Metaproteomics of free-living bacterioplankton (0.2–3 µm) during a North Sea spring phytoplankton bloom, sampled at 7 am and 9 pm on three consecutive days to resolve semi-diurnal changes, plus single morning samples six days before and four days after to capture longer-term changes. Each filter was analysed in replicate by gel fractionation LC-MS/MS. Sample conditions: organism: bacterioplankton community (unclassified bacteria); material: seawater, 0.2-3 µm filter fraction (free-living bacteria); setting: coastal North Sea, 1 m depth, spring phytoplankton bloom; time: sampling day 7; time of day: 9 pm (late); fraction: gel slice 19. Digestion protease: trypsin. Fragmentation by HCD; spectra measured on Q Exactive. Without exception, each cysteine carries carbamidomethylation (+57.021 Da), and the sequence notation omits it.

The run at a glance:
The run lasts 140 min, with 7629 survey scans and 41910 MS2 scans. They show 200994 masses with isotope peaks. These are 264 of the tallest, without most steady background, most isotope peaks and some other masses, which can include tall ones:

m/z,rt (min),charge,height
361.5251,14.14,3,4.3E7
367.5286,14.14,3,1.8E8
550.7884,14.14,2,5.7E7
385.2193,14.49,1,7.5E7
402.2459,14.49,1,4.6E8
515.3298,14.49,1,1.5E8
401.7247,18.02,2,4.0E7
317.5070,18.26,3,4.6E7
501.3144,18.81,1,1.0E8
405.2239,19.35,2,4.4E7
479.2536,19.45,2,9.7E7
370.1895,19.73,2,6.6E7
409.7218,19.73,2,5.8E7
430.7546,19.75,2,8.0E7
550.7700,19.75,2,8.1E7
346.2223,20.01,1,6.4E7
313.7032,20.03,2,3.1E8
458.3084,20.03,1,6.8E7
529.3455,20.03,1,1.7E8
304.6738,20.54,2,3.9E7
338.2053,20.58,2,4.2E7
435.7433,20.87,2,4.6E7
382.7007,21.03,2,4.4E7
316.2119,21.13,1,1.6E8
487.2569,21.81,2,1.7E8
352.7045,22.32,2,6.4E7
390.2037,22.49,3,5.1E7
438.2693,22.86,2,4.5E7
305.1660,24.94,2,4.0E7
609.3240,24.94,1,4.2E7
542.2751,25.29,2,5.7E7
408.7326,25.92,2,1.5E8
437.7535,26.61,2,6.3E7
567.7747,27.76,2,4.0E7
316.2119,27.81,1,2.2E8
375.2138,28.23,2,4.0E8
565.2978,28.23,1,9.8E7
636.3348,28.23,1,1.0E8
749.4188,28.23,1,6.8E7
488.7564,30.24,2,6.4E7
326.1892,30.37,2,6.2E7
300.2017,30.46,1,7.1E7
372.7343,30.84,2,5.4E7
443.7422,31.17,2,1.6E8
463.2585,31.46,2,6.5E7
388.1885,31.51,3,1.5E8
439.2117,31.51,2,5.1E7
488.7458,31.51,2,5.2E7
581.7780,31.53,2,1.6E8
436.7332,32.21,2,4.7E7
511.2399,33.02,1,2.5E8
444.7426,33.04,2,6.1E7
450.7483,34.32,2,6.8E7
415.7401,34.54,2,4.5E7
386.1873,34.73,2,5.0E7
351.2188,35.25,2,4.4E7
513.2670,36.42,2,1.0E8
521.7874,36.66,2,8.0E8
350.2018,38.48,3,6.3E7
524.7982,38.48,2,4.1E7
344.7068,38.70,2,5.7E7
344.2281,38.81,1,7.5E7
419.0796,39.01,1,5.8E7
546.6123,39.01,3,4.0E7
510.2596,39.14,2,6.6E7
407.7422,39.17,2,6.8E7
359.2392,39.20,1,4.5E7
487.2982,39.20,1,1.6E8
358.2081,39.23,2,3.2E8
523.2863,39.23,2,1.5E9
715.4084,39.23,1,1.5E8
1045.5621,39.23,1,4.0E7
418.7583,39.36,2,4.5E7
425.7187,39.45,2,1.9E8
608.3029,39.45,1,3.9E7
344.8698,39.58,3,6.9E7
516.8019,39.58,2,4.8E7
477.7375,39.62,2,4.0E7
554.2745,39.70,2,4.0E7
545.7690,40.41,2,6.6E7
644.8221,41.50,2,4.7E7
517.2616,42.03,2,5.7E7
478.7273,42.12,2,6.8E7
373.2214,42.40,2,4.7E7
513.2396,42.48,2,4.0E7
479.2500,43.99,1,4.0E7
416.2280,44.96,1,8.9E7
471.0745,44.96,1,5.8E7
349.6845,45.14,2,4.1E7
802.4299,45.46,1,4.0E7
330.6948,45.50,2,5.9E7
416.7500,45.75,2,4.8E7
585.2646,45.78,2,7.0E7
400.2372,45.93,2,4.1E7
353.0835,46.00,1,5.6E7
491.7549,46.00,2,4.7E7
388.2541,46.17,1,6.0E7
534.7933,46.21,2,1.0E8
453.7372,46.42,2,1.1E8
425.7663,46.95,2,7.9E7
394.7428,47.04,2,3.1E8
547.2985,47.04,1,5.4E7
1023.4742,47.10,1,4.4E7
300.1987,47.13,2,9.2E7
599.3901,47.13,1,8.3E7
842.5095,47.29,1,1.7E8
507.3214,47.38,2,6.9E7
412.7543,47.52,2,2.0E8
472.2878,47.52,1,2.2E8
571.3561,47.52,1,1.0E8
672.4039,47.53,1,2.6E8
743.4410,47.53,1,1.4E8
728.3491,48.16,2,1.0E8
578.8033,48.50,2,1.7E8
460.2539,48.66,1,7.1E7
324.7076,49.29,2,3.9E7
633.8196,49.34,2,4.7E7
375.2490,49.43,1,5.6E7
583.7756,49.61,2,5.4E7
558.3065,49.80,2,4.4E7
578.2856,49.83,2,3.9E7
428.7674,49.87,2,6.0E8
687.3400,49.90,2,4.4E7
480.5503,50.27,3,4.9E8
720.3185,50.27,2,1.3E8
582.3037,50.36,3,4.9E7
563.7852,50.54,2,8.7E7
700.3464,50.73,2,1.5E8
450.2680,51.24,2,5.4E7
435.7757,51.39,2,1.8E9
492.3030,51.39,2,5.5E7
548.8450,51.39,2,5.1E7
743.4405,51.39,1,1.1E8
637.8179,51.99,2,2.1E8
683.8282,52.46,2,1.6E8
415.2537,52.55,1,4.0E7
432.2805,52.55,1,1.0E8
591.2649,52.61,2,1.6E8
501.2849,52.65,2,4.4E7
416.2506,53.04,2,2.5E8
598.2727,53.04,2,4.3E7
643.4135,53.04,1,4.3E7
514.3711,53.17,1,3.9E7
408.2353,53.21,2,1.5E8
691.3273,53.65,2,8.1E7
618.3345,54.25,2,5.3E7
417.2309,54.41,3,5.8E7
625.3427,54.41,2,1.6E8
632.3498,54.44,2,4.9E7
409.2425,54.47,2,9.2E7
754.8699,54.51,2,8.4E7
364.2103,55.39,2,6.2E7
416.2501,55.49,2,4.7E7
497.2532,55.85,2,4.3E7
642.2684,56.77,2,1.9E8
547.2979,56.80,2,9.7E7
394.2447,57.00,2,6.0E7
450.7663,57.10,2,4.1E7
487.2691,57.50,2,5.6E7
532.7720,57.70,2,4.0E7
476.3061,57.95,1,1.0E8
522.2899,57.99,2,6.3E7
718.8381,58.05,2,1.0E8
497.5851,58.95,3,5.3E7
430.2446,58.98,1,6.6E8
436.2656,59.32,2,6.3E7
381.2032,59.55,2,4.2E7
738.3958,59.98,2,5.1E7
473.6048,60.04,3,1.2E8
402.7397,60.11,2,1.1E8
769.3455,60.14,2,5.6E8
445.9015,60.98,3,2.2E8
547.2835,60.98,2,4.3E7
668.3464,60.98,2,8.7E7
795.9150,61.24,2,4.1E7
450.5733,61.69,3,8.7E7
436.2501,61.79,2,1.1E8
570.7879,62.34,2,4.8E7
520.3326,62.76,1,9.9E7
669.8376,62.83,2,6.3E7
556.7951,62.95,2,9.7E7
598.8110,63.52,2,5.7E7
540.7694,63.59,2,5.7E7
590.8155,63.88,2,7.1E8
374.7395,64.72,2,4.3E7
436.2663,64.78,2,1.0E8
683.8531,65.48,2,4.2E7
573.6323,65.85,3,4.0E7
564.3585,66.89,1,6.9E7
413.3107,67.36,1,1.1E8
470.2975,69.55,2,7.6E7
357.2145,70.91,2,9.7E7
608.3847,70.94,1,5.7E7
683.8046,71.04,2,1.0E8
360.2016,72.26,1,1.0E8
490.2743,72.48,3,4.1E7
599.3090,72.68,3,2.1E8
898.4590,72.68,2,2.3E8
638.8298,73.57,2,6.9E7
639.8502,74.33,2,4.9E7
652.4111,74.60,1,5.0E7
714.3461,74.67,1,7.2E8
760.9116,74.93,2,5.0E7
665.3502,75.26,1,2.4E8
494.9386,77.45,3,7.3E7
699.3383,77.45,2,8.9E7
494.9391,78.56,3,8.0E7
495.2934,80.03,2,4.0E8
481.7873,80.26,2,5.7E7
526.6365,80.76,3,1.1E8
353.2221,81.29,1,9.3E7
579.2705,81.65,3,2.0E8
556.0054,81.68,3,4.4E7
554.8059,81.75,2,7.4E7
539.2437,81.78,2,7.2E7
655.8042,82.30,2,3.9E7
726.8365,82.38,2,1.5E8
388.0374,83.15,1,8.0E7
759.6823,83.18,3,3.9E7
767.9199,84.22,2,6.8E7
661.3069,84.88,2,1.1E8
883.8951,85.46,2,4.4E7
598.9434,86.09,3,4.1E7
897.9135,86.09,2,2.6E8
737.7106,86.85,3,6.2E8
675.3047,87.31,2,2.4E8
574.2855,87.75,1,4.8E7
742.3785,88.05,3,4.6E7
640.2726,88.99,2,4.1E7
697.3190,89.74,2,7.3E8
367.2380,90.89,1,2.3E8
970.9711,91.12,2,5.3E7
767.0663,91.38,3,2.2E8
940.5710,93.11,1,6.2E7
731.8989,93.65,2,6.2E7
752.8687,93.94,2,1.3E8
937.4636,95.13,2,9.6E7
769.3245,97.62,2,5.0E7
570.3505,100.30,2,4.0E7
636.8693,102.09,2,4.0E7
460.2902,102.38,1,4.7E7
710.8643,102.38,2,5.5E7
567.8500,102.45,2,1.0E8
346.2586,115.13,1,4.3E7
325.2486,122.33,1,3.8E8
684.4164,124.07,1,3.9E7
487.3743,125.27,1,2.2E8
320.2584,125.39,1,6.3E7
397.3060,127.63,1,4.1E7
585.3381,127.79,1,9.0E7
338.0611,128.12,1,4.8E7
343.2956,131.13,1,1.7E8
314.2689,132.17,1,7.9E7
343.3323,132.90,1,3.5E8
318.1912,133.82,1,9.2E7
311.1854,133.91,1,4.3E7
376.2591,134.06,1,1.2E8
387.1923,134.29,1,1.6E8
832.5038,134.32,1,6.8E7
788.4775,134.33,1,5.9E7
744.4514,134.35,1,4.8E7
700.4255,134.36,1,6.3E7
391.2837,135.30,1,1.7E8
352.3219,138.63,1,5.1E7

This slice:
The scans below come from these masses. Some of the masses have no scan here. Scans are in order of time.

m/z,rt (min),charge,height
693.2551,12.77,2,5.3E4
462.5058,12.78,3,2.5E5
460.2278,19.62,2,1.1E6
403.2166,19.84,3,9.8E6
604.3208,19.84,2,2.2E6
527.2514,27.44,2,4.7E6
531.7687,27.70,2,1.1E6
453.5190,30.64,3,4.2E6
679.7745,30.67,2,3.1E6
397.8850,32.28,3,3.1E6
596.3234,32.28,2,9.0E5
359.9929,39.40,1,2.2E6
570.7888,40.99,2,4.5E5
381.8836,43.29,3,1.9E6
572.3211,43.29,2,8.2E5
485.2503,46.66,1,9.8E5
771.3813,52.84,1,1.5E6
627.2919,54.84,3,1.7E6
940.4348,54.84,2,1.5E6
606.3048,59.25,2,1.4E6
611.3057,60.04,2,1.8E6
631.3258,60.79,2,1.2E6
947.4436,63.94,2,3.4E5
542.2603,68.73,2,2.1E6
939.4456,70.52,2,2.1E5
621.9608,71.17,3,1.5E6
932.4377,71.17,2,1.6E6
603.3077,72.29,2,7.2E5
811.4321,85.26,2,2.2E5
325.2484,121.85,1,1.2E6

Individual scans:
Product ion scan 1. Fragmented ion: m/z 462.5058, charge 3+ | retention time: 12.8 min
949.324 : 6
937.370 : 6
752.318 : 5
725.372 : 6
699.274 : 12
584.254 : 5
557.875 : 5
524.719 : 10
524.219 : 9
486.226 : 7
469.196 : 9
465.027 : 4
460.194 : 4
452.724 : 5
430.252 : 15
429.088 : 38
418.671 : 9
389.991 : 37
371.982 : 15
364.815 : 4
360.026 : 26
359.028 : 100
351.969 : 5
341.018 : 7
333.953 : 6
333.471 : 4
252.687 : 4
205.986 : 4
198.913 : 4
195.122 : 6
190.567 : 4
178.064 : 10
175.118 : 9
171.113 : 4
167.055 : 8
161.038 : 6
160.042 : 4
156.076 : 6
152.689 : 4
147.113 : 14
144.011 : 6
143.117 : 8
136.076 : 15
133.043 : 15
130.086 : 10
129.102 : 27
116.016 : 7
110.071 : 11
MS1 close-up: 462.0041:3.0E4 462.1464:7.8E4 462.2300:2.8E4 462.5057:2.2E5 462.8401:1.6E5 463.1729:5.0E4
Peptide matches: {"CCQTHDNCYK": "fairly confident"}
Assignments:
m/z 110.071: imm. H
m/z 129.102: y(1)-H2O
m/z 130.086: y(1)-NH3
m/z 133.043: a(1)
m/z 136.076: imm. Y
m/z 147.113: y(1)
m/z 418.671: y(6)^2
m/z 460.194: y(7)-H2O^2
m/z 469.196: y(7)^2
m/z 524.219: y(8)-H2O^2
m/z 524.719: y(8)-NH3^2
m/z 584.254: y(4)
m/z 699.274: y(5)
m/z 937.370: y(7)

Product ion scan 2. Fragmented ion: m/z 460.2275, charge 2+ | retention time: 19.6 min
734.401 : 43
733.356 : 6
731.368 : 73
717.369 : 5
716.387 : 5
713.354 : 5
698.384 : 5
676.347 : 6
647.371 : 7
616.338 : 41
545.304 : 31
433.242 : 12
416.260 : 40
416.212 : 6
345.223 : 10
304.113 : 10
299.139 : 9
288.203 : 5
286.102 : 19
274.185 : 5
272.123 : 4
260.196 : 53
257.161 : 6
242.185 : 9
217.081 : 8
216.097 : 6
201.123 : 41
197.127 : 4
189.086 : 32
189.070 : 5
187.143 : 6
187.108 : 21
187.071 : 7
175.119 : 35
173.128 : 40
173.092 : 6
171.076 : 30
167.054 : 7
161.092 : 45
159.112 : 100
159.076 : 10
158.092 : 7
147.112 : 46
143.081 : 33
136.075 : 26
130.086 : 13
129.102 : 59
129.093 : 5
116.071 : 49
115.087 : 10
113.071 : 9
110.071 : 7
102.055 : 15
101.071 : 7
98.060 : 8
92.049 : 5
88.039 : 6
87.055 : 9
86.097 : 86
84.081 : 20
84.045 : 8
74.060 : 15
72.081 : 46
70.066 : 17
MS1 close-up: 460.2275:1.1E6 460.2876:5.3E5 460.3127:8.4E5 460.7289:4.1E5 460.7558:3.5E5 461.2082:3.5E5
Peptide matches: {"STDAEAAVR": "confident"}
Assignments:
m/z 72.081: imm. V
m/z 74.060: imm. T
m/z 84.045: imm. E-H2O
m/z 88.039: imm. D
m/z 102.055: imm. E
m/z 158.092: y(1)-NH3
m/z 161.092: a(2)
m/z 171.076: b(2)-H2O
m/z 175.119: y(1)
m/z 189.086: b(2)
m/z 257.161: y(2)-NH3
m/z 272.123: internal-AEA
m/z 274.185: y(2)
m/z 286.102: b(3)-H2O
m/z 304.113: b(3)
m/z 345.223: y(3)
m/z 416.260: y(4)
m/z 545.304: y(5)
m/z 616.338: y(6)
m/z 713.354: y(7)-H2O
m/z 731.368: y(7)

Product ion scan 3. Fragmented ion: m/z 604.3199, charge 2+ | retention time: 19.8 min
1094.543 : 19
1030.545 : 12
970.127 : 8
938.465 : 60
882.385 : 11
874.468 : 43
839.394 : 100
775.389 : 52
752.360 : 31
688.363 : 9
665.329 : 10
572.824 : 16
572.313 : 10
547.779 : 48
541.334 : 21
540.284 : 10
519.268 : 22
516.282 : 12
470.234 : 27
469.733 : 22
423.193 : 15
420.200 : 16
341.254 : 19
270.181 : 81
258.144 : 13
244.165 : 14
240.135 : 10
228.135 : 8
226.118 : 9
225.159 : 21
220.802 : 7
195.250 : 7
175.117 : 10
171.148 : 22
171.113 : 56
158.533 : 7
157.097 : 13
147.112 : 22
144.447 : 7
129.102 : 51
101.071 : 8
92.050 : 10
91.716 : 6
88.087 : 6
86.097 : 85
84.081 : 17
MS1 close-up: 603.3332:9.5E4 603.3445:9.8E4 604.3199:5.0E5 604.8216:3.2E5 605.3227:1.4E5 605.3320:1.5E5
Peptide matches: {"IGVVSSNKM[Oxidation]EK": "confident"}
Assignments:
m/z 84.081: imm. K-NH3
m/z 86.097: imm. L/I
m/z 129.102: y(1)-H2O
m/z 147.112: y(1)
m/z 157.097: internal-GV
m/z 171.113: b(2)
m/z 258.144: y(2)-H2O
m/z 270.181: b(3)
m/z 420.200: y(7)^2
m/z 423.193: y(3)
m/z 469.733: y(8)^2
m/z 519.268: y(9)^2
m/z 547.779: y(10)^2
m/z 665.329: y(5)
m/z 688.363: y(6)-CH4SO
m/z 752.360: y(6)
m/z 775.389: y(7)-CH4SO
m/z 839.394: y(7)
m/z 874.468: y(8)-CH4SO
m/z 938.465: y(8)
m/z 1094.543: y(10)

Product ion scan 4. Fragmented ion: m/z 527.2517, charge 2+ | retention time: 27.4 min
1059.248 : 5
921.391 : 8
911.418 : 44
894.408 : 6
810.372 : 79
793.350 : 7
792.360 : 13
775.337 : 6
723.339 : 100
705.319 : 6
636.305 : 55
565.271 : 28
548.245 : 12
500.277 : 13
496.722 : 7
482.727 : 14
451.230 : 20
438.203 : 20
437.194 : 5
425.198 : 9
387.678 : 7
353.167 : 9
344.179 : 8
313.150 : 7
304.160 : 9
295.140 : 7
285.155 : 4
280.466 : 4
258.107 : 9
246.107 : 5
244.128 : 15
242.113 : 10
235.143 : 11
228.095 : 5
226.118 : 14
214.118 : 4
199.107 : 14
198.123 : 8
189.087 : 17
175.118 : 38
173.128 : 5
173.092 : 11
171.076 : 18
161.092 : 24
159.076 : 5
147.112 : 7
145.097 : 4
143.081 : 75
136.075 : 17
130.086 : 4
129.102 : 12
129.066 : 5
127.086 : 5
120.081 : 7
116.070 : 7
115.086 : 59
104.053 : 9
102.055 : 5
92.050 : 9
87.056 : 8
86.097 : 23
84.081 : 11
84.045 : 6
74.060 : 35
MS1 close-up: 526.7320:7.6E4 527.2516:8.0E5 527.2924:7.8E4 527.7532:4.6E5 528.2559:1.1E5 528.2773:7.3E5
Peptide matches: {"AATSSANFER": "confident"}
Assignments:
m/z 74.060: imm. T
m/z 84.045: imm. E-H2O
m/z 87.056: imm. N
m/z 102.055: imm. E
m/z 115.086: a(2)
m/z 120.081: imm. F
m/z 143.081: b(2)
m/z 145.097: internal-AT-CO
m/z 159.076: internal-SA
m/z 161.092: internal-TS-CO
m/z 171.076: internal-TS-H2O
m/z 173.092: internal-AT
m/z 175.118: y(1)
m/z 189.087: internal-TS
m/z 226.118: b(3)-H2O
m/z 244.128: b(3)
m/z 246.107: internal-SSA
m/z 304.160: y(2)
m/z 313.150: b(4)-H2O
m/z 353.167: y(6)-H2O^2
m/z 451.230: y(3)
m/z 482.727: y(9)-H2O^2
m/z 548.245: y(4)-NH3
m/z 565.271: y(4)
m/z 636.305: y(5)
m/z 723.339: y(6)
m/z 792.360: y(7)-H2O
m/z 793.350: y(7)-NH3
m/z 810.372: y(7)
m/z 911.418: y(8)

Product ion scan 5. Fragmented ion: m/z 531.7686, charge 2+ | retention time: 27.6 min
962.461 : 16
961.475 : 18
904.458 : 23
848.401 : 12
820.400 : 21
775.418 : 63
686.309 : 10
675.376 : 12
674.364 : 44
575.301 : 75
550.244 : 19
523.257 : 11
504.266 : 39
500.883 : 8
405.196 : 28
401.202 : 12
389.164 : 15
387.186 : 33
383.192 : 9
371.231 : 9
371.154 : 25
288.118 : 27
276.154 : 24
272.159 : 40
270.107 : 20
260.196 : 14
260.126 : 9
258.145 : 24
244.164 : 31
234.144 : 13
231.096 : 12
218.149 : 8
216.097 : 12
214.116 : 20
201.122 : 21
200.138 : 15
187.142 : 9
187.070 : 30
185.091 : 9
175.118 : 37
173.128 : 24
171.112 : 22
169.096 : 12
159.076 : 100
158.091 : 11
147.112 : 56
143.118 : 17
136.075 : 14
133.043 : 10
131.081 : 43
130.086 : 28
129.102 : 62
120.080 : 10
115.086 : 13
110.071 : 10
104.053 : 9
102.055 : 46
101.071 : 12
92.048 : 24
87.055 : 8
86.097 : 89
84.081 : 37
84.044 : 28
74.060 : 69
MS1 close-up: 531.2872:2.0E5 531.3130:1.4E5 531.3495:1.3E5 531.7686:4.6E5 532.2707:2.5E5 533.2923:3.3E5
Peptide matches: no peptide assigned

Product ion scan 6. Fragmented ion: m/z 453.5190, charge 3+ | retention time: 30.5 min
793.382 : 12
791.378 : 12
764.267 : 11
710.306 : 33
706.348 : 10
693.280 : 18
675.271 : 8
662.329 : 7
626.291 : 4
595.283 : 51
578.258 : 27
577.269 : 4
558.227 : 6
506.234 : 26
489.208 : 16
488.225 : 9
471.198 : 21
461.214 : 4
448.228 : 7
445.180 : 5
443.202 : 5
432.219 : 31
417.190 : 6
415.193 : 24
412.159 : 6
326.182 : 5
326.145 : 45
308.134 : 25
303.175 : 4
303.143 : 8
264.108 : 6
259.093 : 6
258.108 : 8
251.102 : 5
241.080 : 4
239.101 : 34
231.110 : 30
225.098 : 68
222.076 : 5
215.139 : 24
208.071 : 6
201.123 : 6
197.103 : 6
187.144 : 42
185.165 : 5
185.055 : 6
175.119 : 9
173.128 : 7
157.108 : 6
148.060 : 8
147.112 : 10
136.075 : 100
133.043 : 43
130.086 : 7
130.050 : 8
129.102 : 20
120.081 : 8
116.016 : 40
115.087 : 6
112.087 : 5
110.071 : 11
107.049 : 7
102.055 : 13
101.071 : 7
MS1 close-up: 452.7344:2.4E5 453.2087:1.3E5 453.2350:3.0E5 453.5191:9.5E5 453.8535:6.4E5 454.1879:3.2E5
Peptide matches: {"SHTYCDYRQE": "confident"}
Assignments:
m/z 101.071: imm. Q
m/z 102.055: imm. E
m/z 110.071: imm. H
m/z 112.087: imm. R-NH3
m/z 130.050: y(1)-H2O
m/z 133.043: imm. C(cam)
m/z 136.075: imm. Y
m/z 148.060: y(1)
m/z 197.103: a(2)
m/z 225.098: b(2)
m/z 258.108: y(2)-H2O
m/z 259.093: y(2)-NH3
m/z 308.134: b(3)-H2O
m/z 326.145: b(3)
m/z 415.193: y(3)-NH3
m/z 432.219: y(3)
m/z 448.228: internal-YRQ
m/z 461.214: a(4)
m/z 471.198: b(4)-H2O
m/z 489.208: b(4)
m/z 577.269: y(4)-H2O
m/z 578.258: y(4)-NH3
m/z 595.283: y(4)
m/z 693.280: y(5)-NH3
m/z 710.306: y(5)
m/z 764.267: b(6)

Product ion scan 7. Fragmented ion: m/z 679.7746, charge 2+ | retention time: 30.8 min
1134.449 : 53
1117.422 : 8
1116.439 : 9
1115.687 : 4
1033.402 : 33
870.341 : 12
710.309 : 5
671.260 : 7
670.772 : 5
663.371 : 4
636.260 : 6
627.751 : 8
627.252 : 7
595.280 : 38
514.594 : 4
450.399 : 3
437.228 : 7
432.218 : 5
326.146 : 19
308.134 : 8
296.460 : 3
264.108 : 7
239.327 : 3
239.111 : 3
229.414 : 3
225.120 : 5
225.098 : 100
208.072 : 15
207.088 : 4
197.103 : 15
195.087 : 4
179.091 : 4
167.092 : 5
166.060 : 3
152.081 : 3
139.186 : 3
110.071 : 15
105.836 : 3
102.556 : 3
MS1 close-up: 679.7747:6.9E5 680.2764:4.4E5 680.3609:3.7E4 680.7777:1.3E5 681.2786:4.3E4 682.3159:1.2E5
The same neutral mass as scan 6, in a different charge state and at about the same time. Shared peaks include that scan's b(2), b(3), y(3), y(4) and y(5).
Peptide matches: {"SHTYCDYRQE": "confident"}
Assignments:
m/z 110.071: imm. H
m/z 197.103: a(2)
m/z 207.088: b(2)-H2O
m/z 225.098: b(2)
m/z 308.134: b(3)-H2O
m/z 326.146: b(3)
m/z 432.218: y(3)
m/z 595.280: y(4)
m/z 627.252: y(9)-H2O^2
m/z 627.751: y(9)-NH3^2
m/z 636.260: y(9)^2
m/z 670.772: precursor-H2O^2
m/z 671.260: precursor-NH3^2
m/z 710.309: y(5)
m/z 870.341: y(6)
m/z 1033.402: y(7)
m/z 1116.439: y(8)-H2O
m/z 1117.422: y(8)-NH3
m/z 1134.449: y(8)

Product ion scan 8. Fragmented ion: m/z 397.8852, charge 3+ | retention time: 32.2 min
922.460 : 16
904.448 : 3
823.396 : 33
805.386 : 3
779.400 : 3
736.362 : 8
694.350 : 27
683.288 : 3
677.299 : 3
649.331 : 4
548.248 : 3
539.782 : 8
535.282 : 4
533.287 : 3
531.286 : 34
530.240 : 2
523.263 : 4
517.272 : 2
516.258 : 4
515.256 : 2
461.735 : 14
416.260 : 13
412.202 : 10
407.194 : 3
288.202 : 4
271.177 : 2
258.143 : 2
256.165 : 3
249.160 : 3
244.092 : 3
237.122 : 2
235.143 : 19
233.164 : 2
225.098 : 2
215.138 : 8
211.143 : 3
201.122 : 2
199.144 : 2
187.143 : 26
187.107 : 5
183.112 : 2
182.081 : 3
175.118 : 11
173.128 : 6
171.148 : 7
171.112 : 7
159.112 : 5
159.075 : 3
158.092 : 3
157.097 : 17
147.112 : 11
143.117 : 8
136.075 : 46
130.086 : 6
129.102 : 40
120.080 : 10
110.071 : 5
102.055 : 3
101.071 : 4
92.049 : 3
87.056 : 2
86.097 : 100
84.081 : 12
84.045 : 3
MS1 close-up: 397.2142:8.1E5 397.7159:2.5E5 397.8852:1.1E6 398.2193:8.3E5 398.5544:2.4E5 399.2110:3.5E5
Against scan 3, the neutral mass is about 15.99 Da lighter. Recurring here: that scan's b(2) and y(1). Shifted by that mass, divided by the ion's charge: scan 3's y(3) to 407.194, y(5) to 649.331, y(6) to 736.362, y(7) to 823.396, y(7)^2 to 412.202.
Peptide matches: {"IGVVSSNKMEK": "confident"}
Assignments:
m/z 84.045: imm. E-H2O
m/z 84.081: imm. K-NH3
m/z 86.097: imm. L/I
m/z 87.056: imm. N
m/z 102.055: imm. E
m/z 129.102: y(1)-H2O
m/z 130.086: y(1)-NH3
m/z 143.117: a(2)
m/z 147.112: y(1)
m/z 171.112: b(2)
m/z 256.165: internal-GVV
m/z 258.143: y(2)-H2O
m/z 407.194: y(3)
m/z 412.202: y(7)^2
m/z 461.735: y(8)^2
m/z 539.782: y(10)^2
m/z 649.331: y(5)
m/z 736.362: y(6)
m/z 805.386: y(7)-H2O
m/z 823.396: y(7)
m/z 904.448: y(8)-H2O
m/z 922.460: y(8)

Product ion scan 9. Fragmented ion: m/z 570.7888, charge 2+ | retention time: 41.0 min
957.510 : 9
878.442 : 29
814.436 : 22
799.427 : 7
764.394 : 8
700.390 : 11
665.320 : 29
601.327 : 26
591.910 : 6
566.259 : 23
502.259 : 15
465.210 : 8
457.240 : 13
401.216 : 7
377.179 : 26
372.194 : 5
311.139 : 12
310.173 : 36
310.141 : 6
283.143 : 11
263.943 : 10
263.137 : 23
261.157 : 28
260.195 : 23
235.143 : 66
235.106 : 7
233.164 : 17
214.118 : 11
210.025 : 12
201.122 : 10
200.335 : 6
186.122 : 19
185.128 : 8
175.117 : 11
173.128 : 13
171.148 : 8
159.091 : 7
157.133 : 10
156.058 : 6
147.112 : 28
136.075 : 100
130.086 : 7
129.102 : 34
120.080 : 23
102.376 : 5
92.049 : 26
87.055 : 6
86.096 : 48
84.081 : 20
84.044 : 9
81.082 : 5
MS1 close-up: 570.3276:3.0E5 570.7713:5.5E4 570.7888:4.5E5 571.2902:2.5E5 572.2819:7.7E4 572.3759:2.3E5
Peptide matches: {"YVNVVTGM[Oxidation]GGK": "confident"}
Assignments:
m/z 84.081: imm. K-NH3
m/z 87.055: imm. N
m/z 129.102: y(1)-H2O
m/z 130.086: y(1)-NH3
m/z 136.075: imm. Y
m/z 147.112: y(1)
m/z 173.128: internal-VT-CO
m/z 186.122: y(2)-H2O
m/z 201.122: internal-VT
m/z 214.118: internal-VN
m/z 235.143: a(2)
m/z 261.157: y(3)
m/z 263.137: b(2)
m/z 377.179: b(3)
m/z 465.210: y(5)
m/z 502.259: y(6)-CH4SO
m/z 566.259: y(6)
m/z 601.327: y(7)-CH4SO
m/z 665.320: y(7)
m/z 700.390: y(8)-CH4SO
m/z 764.394: y(8)
m/z 814.436: y(9)-CH4SO
m/z 878.442: y(9)

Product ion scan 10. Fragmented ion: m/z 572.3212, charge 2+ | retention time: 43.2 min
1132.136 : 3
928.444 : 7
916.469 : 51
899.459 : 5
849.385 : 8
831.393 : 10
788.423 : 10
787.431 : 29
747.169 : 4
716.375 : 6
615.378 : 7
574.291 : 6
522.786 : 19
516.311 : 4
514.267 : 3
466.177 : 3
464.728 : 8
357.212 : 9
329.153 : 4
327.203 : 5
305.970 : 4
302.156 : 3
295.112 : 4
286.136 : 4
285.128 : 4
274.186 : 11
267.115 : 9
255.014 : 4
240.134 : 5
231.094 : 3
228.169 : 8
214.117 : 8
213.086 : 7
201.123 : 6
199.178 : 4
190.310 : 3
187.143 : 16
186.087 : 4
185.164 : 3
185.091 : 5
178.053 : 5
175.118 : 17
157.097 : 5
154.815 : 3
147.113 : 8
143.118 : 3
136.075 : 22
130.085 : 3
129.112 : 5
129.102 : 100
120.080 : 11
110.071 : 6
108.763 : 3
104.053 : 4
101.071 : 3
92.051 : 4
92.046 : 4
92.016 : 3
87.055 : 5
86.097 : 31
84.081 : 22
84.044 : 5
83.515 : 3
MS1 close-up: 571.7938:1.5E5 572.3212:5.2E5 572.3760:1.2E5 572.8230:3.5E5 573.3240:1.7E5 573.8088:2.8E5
Peptide matches: {"VKEGDVIEVR": "fairly confident"}
Assignments:
m/z 84.044: imm. E-H2O
m/z 84.081: imm. K-NH3
m/z 86.097: imm. L/I
m/z 129.112: imm. R
m/z 175.118: y(1)
m/z 228.169: b(2)
m/z 274.186: y(2)
m/z 357.212: b(3)
m/z 514.267: y(9)-NH3^2
m/z 516.311: y(4)
m/z 522.786: y(9)^2
m/z 615.378: y(5)
m/z 787.431: y(7)
m/z 916.469: y(8)

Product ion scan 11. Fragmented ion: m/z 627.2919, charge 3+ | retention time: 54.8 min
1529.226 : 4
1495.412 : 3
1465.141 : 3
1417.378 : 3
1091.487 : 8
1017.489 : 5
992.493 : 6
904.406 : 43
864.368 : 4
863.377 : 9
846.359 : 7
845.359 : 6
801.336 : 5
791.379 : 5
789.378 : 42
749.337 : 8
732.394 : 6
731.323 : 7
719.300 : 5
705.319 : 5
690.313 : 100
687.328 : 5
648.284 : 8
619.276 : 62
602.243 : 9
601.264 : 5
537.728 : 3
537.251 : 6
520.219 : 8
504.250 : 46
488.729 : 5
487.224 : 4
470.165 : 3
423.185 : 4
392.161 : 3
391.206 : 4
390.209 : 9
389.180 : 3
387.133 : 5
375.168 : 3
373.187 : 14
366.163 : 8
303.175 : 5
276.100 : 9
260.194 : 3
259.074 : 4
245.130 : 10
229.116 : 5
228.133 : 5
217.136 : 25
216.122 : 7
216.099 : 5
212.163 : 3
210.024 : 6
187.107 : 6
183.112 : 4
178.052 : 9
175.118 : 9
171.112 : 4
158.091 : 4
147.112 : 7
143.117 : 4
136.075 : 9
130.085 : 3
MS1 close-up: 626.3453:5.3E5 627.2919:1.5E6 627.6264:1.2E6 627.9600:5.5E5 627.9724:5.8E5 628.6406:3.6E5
Peptide matches: {"MIQM[Oxidation]QTNLDVADNSGAR": "confident"}
Assignments:
m/z 143.117: internal-VA-CO
m/z 158.091: y(1)-NH3
m/z 171.112: internal-VA
m/z 175.118: y(1)
m/z 217.136: a(2)
m/z 228.133: internal-NL
m/z 229.116: internal-LD
m/z 245.130: b(2)
m/z 276.100: internal-QM[Oxidation]
m/z 303.175: y(3)
m/z 373.187: b(3)
m/z 389.180: internal-IQM[Oxidation]
m/z 390.209: y(4)
m/z 487.224: y(5)-NH3
m/z 504.250: y(5)
m/z 520.219: b(4)
m/z 601.264: y(6)-H2O
m/z 602.243: y(6)-NH3
m/z 619.276: y(6)
m/z 648.284: b(5)
m/z 690.313: y(7)
m/z 731.323: b(6)-H2O
m/z 749.337: b(6)
m/z 789.378: y(8)
m/z 845.359: b(7)-H2O
m/z 863.377: b(7)
m/z 904.406: y(9)
m/z 1017.489: y(10)
m/z 1091.487: b(9)

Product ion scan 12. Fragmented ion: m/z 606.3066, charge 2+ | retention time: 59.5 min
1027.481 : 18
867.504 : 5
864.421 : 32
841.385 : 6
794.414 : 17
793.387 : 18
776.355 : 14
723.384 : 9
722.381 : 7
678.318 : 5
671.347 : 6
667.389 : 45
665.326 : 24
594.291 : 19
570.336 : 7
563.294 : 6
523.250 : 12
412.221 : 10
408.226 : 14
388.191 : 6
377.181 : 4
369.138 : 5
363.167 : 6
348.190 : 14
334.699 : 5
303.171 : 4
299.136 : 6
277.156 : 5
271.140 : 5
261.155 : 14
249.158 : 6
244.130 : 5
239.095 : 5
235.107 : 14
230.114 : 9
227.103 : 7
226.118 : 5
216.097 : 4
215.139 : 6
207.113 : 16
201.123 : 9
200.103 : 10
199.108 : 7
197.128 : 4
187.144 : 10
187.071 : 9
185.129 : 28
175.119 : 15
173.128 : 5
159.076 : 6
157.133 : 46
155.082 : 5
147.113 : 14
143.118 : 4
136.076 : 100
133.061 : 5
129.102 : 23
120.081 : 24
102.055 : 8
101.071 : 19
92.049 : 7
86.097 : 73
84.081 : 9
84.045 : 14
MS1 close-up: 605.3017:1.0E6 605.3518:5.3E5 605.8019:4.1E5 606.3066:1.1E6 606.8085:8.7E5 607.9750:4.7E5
Peptide matches: {"ALYAQAADFNK": "confident"}
Assignments:
m/z 84.045: imm. Q-NH3
m/z 84.081: imm. K-NH3
m/z 86.097: imm. L/I
m/z 101.071: imm. Q
m/z 120.081: imm. F
m/z 129.102: y(1)-H2O
m/z 136.076: imm. Y
m/z 147.113: y(1)
m/z 157.133: a(2)
m/z 159.076: internal-AD-CO
m/z 185.129: b(2)
m/z 187.071: internal-AD
m/z 200.103: internal-AQ
m/z 207.113: internal-YA-CO
m/z 235.107: internal-YA
m/z 244.130: y(2)-NH3
m/z 249.158: internal-LY-CO
m/z 261.155: y(2)
m/z 271.140: internal-AQA
m/z 277.156: internal-LY
m/z 348.190: b(3)
m/z 363.167: internal-YAQ
m/z 388.191: y(7)-H2O^2
m/z 408.226: y(3)
m/z 523.250: y(4)
m/z 594.291: y(5)
m/z 665.326: y(6)
m/z 671.347: b(7)-H2O
m/z 776.355: y(7)-NH3
m/z 793.387: y(7)
m/z 864.421: y(8)
m/z 1027.481: y(9)

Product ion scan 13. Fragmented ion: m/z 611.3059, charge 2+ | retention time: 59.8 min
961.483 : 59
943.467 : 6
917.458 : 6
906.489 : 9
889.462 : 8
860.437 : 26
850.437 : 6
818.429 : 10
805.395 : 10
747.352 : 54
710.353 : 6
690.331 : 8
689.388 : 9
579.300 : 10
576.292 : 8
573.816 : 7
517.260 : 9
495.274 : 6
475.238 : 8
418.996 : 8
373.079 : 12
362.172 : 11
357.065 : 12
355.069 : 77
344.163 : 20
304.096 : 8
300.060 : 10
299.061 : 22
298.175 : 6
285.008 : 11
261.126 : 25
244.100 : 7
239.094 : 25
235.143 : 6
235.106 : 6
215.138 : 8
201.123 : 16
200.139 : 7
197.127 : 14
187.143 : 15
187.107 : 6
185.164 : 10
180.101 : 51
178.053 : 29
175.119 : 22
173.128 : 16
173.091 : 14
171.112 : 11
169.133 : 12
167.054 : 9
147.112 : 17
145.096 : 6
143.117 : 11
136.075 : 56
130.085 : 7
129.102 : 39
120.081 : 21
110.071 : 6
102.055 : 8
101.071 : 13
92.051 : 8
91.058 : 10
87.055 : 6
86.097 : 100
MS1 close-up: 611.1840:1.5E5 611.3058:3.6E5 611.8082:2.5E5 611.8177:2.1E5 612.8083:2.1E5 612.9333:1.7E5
Peptide matches: {"LM[Oxidation]TIGNTGGWR": "confident"}
Assignments:
m/z 86.097: imm. L/I
m/z 87.055: imm. N
m/z 175.119: y(1)
m/z 197.127: b(2)-CH4SO
m/z 261.126: b(2)
m/z 298.175: b(3)-CH4SO
m/z 344.163: b(3)-H2O
m/z 362.172: b(3)
m/z 475.238: y(4)
m/z 576.292: y(5)
m/z 690.331: y(6)
m/z 747.352: y(7)
m/z 860.437: y(8)
m/z 943.467: y(9)-H2O
m/z 961.483: y(9)

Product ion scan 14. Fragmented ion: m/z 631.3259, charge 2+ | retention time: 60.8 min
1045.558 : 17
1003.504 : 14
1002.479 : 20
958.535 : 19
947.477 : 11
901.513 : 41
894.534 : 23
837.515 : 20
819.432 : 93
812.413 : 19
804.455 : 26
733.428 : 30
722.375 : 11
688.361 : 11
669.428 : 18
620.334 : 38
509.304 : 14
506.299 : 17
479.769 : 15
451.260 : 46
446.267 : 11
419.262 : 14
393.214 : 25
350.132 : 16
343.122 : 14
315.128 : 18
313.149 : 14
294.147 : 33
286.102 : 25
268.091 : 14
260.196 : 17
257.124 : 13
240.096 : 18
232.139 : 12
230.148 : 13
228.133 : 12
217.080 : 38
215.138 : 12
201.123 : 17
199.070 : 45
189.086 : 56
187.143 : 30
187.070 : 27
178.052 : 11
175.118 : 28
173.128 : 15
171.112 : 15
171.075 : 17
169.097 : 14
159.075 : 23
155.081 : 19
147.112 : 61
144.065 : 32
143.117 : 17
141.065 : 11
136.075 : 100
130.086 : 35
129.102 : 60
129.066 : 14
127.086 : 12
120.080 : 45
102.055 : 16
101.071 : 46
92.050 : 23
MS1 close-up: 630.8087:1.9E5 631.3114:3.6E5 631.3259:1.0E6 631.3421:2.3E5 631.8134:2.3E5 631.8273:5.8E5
Peptide matches: {"DTSGPALNIVM[Oxidation]K": "confident"}
Assignments:
m/z 129.102: y(1)-H2O
m/z 130.086: y(1)-NH3
m/z 147.112: y(1)
m/z 189.086: a(2)
m/z 199.070: b(2)-H2O
m/z 217.080: b(2)
m/z 230.148: y(2)-CH4SO
m/z 286.102: b(3)-H2O
m/z 294.147: y(2)
m/z 313.149: internal-SGPA
m/z 343.122: b(4)-H2O
m/z 393.214: y(3)
m/z 419.262: y(8)-CH4SO^2
m/z 451.260: y(8)^2
m/z 479.769: y(9)^2
m/z 506.299: y(4)
m/z 509.304: internal-PALNI
m/z 620.334: y(5)
m/z 669.428: y(6)-CH4SO
m/z 733.428: y(6)
m/z 804.455: y(7)
m/z 837.515: y(8)-CH4SO
m/z 894.534: y(9)-CH4SO
m/z 901.513: y(8)
m/z 958.535: y(9)
m/z 1045.558: y(10)

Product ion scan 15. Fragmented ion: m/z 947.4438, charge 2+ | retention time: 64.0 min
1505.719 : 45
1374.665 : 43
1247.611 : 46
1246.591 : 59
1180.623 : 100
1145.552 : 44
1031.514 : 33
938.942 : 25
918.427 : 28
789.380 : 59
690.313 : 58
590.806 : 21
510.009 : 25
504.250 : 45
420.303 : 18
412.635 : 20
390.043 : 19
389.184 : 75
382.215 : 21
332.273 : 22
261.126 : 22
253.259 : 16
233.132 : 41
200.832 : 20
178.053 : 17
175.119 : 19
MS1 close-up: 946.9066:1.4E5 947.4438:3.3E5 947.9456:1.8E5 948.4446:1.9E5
Peptide matches: unassigned

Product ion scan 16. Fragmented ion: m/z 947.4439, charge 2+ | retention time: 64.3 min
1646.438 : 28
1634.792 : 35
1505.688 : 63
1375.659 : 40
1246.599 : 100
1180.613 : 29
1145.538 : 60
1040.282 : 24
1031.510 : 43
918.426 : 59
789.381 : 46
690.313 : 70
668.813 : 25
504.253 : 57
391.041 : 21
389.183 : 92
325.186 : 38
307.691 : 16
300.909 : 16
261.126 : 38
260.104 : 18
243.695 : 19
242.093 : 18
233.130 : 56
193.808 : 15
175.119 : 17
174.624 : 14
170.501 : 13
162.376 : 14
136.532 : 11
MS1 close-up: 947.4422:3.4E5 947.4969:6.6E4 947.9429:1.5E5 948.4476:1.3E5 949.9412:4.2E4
Peptide matches: none found

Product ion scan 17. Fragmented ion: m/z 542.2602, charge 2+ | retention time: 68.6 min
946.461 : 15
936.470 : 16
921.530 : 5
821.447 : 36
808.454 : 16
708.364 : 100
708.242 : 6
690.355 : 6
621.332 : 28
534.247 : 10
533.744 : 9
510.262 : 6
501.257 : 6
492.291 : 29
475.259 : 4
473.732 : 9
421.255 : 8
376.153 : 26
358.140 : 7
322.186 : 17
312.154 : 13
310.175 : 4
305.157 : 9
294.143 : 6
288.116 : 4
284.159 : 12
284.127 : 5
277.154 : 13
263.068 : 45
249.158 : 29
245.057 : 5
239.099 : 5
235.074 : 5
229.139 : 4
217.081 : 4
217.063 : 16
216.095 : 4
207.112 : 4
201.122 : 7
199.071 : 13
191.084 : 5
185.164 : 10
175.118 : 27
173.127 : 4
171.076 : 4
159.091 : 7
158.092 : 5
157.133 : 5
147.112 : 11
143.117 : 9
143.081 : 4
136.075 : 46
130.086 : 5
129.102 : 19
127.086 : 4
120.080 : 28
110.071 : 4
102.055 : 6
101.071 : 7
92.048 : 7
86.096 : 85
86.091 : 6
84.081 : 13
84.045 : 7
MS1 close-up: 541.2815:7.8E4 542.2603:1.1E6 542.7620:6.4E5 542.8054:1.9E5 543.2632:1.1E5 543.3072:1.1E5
Peptide matches: {"M[Oxidation]DLSEAVFR": "confident"}
Assignments:
m/z 84.045: imm. E-H2O
m/z 86.096: imm. L/I
m/z 102.055: imm. E
m/z 120.080: imm. F
m/z 158.092: y(1)-NH3
m/z 173.127: internal-LS-CO
m/z 175.118: y(1)
m/z 199.071: b(2)-CH4SO
m/z 201.122: internal-LS
m/z 217.081: internal-SE
m/z 235.074: a(2)
m/z 245.057: b(2)-H2O
m/z 263.068: b(2)
m/z 288.116: internal-SEA
m/z 305.157: y(2)-NH3
m/z 312.154: b(3)-CH4SO
m/z 322.186: y(2)
m/z 358.140: b(3)-H2O
m/z 376.153: b(3)
m/z 421.255: y(3)
m/z 475.259: y(4)-NH3
m/z 492.291: y(4)
m/z 510.262: precursor-CH4SO^2
m/z 533.744: precursor-NH3^2
m/z 534.247: precursor-NH3^2 M+1
m/z 621.332: y(5)
m/z 690.355: y(6)-H2O
m/z 708.364: y(6)
m/z 821.447: y(7)
m/z 936.470: y(8)

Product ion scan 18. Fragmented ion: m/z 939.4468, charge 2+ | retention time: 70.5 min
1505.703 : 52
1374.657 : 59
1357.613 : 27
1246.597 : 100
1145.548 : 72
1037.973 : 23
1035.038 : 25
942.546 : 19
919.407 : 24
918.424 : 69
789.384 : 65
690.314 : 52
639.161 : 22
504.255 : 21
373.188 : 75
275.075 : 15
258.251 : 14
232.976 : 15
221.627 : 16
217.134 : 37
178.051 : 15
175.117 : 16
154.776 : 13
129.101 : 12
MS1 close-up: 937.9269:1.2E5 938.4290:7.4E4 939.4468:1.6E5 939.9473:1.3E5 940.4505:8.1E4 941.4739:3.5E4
Peptide matches: not identified

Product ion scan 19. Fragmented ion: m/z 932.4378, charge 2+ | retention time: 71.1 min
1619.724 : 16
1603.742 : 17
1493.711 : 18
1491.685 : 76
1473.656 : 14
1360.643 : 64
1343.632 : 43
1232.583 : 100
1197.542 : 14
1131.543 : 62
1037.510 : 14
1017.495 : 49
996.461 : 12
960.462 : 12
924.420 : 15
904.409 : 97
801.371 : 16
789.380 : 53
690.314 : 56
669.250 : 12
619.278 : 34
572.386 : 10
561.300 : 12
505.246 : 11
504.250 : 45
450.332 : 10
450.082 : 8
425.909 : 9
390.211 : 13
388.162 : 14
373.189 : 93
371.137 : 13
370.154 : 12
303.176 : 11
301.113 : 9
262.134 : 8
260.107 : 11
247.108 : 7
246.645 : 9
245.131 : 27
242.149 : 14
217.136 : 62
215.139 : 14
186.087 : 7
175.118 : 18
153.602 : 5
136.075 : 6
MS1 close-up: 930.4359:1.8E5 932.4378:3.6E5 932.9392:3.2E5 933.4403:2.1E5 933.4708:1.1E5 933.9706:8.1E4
Compared with scan 11, this peptide measures about 15.99 Da lighter. Recurring here: that scan's y(3), y(4), y(5), y(6), y(7), y(8), y(9) and y(10).
Peptide matches: {"MIQMQTNLDVADNSGAR": "confident"}
Assignments:
m/z 175.118: y(1)
m/z 217.136: a(2)
m/z 242.149: internal-IQ
m/z 245.131: b(2)
m/z 260.107: internal-QM
m/z 301.113: internal-ADN
m/z 303.176: y(3)
m/z 373.189: b(3)
m/z 388.162: internal-QMQ
m/z 390.211: y(4)
m/z 504.250: y(5)
m/z 619.278: y(6)
m/z 690.314: y(7)
m/z 789.380: y(8)
m/z 801.371: y(15)-H2O^2
m/z 904.409: y(9)
m/z 960.462: b(8)
m/z 1017.495: y(10)
m/z 1131.543: y(11)
m/z 1232.583: y(12)
m/z 1473.656: y(14)-H2O
m/z 1491.685: y(14)
m/z 1619.724: y(15)

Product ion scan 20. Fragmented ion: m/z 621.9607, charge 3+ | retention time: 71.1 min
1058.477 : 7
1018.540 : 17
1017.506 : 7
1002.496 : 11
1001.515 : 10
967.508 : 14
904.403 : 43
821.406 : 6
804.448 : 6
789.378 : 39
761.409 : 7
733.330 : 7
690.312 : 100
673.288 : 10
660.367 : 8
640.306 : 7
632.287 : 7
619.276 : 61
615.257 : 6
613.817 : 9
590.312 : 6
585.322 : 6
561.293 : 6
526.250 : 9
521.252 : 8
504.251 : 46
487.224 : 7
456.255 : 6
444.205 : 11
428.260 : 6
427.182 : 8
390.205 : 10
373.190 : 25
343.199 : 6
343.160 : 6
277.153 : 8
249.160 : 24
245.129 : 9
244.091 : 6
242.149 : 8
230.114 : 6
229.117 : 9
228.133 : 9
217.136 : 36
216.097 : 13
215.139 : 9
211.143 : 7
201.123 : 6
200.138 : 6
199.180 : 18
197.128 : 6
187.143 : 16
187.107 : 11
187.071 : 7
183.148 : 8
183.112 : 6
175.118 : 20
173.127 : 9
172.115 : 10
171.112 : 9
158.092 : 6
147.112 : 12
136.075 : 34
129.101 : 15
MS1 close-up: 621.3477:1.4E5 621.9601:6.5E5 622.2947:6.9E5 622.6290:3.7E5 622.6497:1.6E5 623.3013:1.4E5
Same neutral mass as scan 19, at another charge and at about the same time. Shared peaks include that scan's y(1), y(4), y(5), y(6), y(7), y(8), y(9) and y(10).
Peptide matches: {"MIQMQTNLDVADNSGAR": "confident"}
Assignments:
m/z 158.092: y(1)-NH3
m/z 171.112: internal-VA
m/z 175.118: y(1)
m/z 187.071: internal-AD
m/z 200.138: internal-NL-CO
m/z 201.123: internal-LD-CO
m/z 216.097: internal-TN
m/z 217.136: a(2)
m/z 228.133: internal-NL
m/z 229.117: internal-LD
m/z 230.114: internal-QT
m/z 242.149: internal-IQ
m/z 245.129: b(2)
m/z 343.160: internal-NLD
m/z 373.190: b(3)
m/z 390.205: y(4)
m/z 444.205: internal-TNLD
m/z 487.224: y(5)-NH3
m/z 504.251: y(5)
m/z 615.257: b(5)-NH3
m/z 619.276: y(6)
m/z 632.287: b(5)
m/z 673.288: y(7)-NH3
m/z 690.312: y(7)
m/z 733.330: b(6)
m/z 789.378: y(8)
m/z 904.403: y(9)
m/z 1017.506: y(10)
m/z 1058.477: b(9)-NH3

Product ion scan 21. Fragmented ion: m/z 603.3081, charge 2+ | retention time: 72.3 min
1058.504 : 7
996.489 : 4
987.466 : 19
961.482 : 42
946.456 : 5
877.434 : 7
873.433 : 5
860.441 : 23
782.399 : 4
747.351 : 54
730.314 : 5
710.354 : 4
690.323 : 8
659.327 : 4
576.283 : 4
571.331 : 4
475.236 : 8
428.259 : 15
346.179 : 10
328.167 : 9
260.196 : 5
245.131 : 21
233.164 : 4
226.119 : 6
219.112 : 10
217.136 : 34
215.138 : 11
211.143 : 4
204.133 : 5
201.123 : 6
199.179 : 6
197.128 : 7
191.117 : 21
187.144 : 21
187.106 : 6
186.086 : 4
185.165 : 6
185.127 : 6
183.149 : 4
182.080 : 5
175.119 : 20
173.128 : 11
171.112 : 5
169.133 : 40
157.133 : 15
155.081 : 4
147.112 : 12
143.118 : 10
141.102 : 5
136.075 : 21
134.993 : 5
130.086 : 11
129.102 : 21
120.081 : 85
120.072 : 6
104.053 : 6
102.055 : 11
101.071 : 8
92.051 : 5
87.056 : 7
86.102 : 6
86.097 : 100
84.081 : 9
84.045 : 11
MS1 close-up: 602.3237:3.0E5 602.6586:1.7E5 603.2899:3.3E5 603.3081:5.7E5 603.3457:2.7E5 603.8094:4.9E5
Compared with scan 13, this peptide measures about 16.00 Da lighter. Recurring here: scan 13's y(1), y(4), y(5), y(6), y(7), y(8) and y(9). Shifted by that mass: that scan's b(2) to 245.131, b(3) to 346.179.
Peptide matches: {"LMTIGNTGGWR": "confident"}
Assignments:
m/z 86.097: imm. L/I
m/z 87.056: imm. N
m/z 104.053: imm. M
m/z 175.119: y(1)
m/z 217.136: a(2)
m/z 245.131: b(2)
m/z 328.167: b(3)-H2O
m/z 346.179: b(3)
m/z 475.236: y(4)
m/z 576.283: y(5)
m/z 690.323: y(6)
m/z 747.351: y(7)
m/z 860.441: y(8)
m/z 961.482: y(9)

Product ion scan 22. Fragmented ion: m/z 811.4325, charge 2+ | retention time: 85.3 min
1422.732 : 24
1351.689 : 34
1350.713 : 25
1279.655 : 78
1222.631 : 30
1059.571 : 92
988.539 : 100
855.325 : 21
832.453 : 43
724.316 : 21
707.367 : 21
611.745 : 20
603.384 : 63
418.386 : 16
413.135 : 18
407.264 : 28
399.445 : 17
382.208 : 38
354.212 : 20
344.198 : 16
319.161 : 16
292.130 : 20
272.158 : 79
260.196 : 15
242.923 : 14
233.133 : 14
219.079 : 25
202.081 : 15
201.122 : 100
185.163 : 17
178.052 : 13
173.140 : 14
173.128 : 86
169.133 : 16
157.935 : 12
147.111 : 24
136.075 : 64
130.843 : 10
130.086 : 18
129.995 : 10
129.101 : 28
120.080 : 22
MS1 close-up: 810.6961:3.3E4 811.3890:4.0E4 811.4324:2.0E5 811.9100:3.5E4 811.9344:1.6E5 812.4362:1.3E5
Peptide matches: {"SLAAGYAGVDNPVFIK": "confident"}
Assignments:
m/z 120.080: imm. F
m/z 129.101: y(1)-H2O
m/z 130.086: y(1)-NH3
m/z 136.075: imm. Y
m/z 147.111: y(1)
m/z 173.128: a(2)
m/z 201.122: b(2)
m/z 260.196: y(2)
m/z 272.158: b(3)
m/z 292.130: internal-AGY
m/z 382.208: b(5)-H2O
m/z 407.264: y(3)
m/z 603.384: y(5)
m/z 832.453: y(7)
m/z 988.539: y(9)
m/z 1059.571: y(10)
m/z 1222.631: y(11)
m/z 1279.655: y(12)
m/z 1350.713: y(13)

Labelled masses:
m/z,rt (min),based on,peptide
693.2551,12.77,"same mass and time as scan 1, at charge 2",CCQTHDNCYK
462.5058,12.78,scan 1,CCQTHDNCYK
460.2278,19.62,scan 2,STDAEAAVR
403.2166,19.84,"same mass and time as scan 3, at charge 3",IGVVSSNKM[Oxidation]EK
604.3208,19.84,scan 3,IGVVSSNKM[Oxidation]EK
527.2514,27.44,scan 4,AATSSANFER
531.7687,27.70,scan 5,unknown
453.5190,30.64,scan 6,SHTYCDYRQE
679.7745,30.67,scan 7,SHTYCDYRQE
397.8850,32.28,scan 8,IGVVSSNKMEK
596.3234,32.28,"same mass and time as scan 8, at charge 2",IGVVSSNKMEK
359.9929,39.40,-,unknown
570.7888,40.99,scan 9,YVNVVTGM[Oxidation]GGK
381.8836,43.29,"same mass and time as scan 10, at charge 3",VKEGDVIEVR
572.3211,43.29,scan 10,VKEGDVIEVR
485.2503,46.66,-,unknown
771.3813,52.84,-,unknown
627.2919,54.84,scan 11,MIQM[Oxidation]QTNLDVADNSGAR
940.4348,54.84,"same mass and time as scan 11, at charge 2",MIQM[Oxidation]QTNLDVADNSGAR
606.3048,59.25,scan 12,ALYAQAADFNK
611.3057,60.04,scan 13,LM[Oxidation]TIGNTGGWR
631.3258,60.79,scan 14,DTSGPALNIVM[Oxidation]K
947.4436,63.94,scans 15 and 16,unknown
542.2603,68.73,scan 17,M[Oxidation]DLSEAVFR
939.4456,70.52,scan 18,unknown
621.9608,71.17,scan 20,MIQMQTNLDVADNSGAR
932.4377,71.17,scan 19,MIQMQTNLDVADNSGAR
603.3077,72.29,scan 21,LMTIGNTGGWR
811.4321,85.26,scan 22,SLAAGYAGVDNPVFIK
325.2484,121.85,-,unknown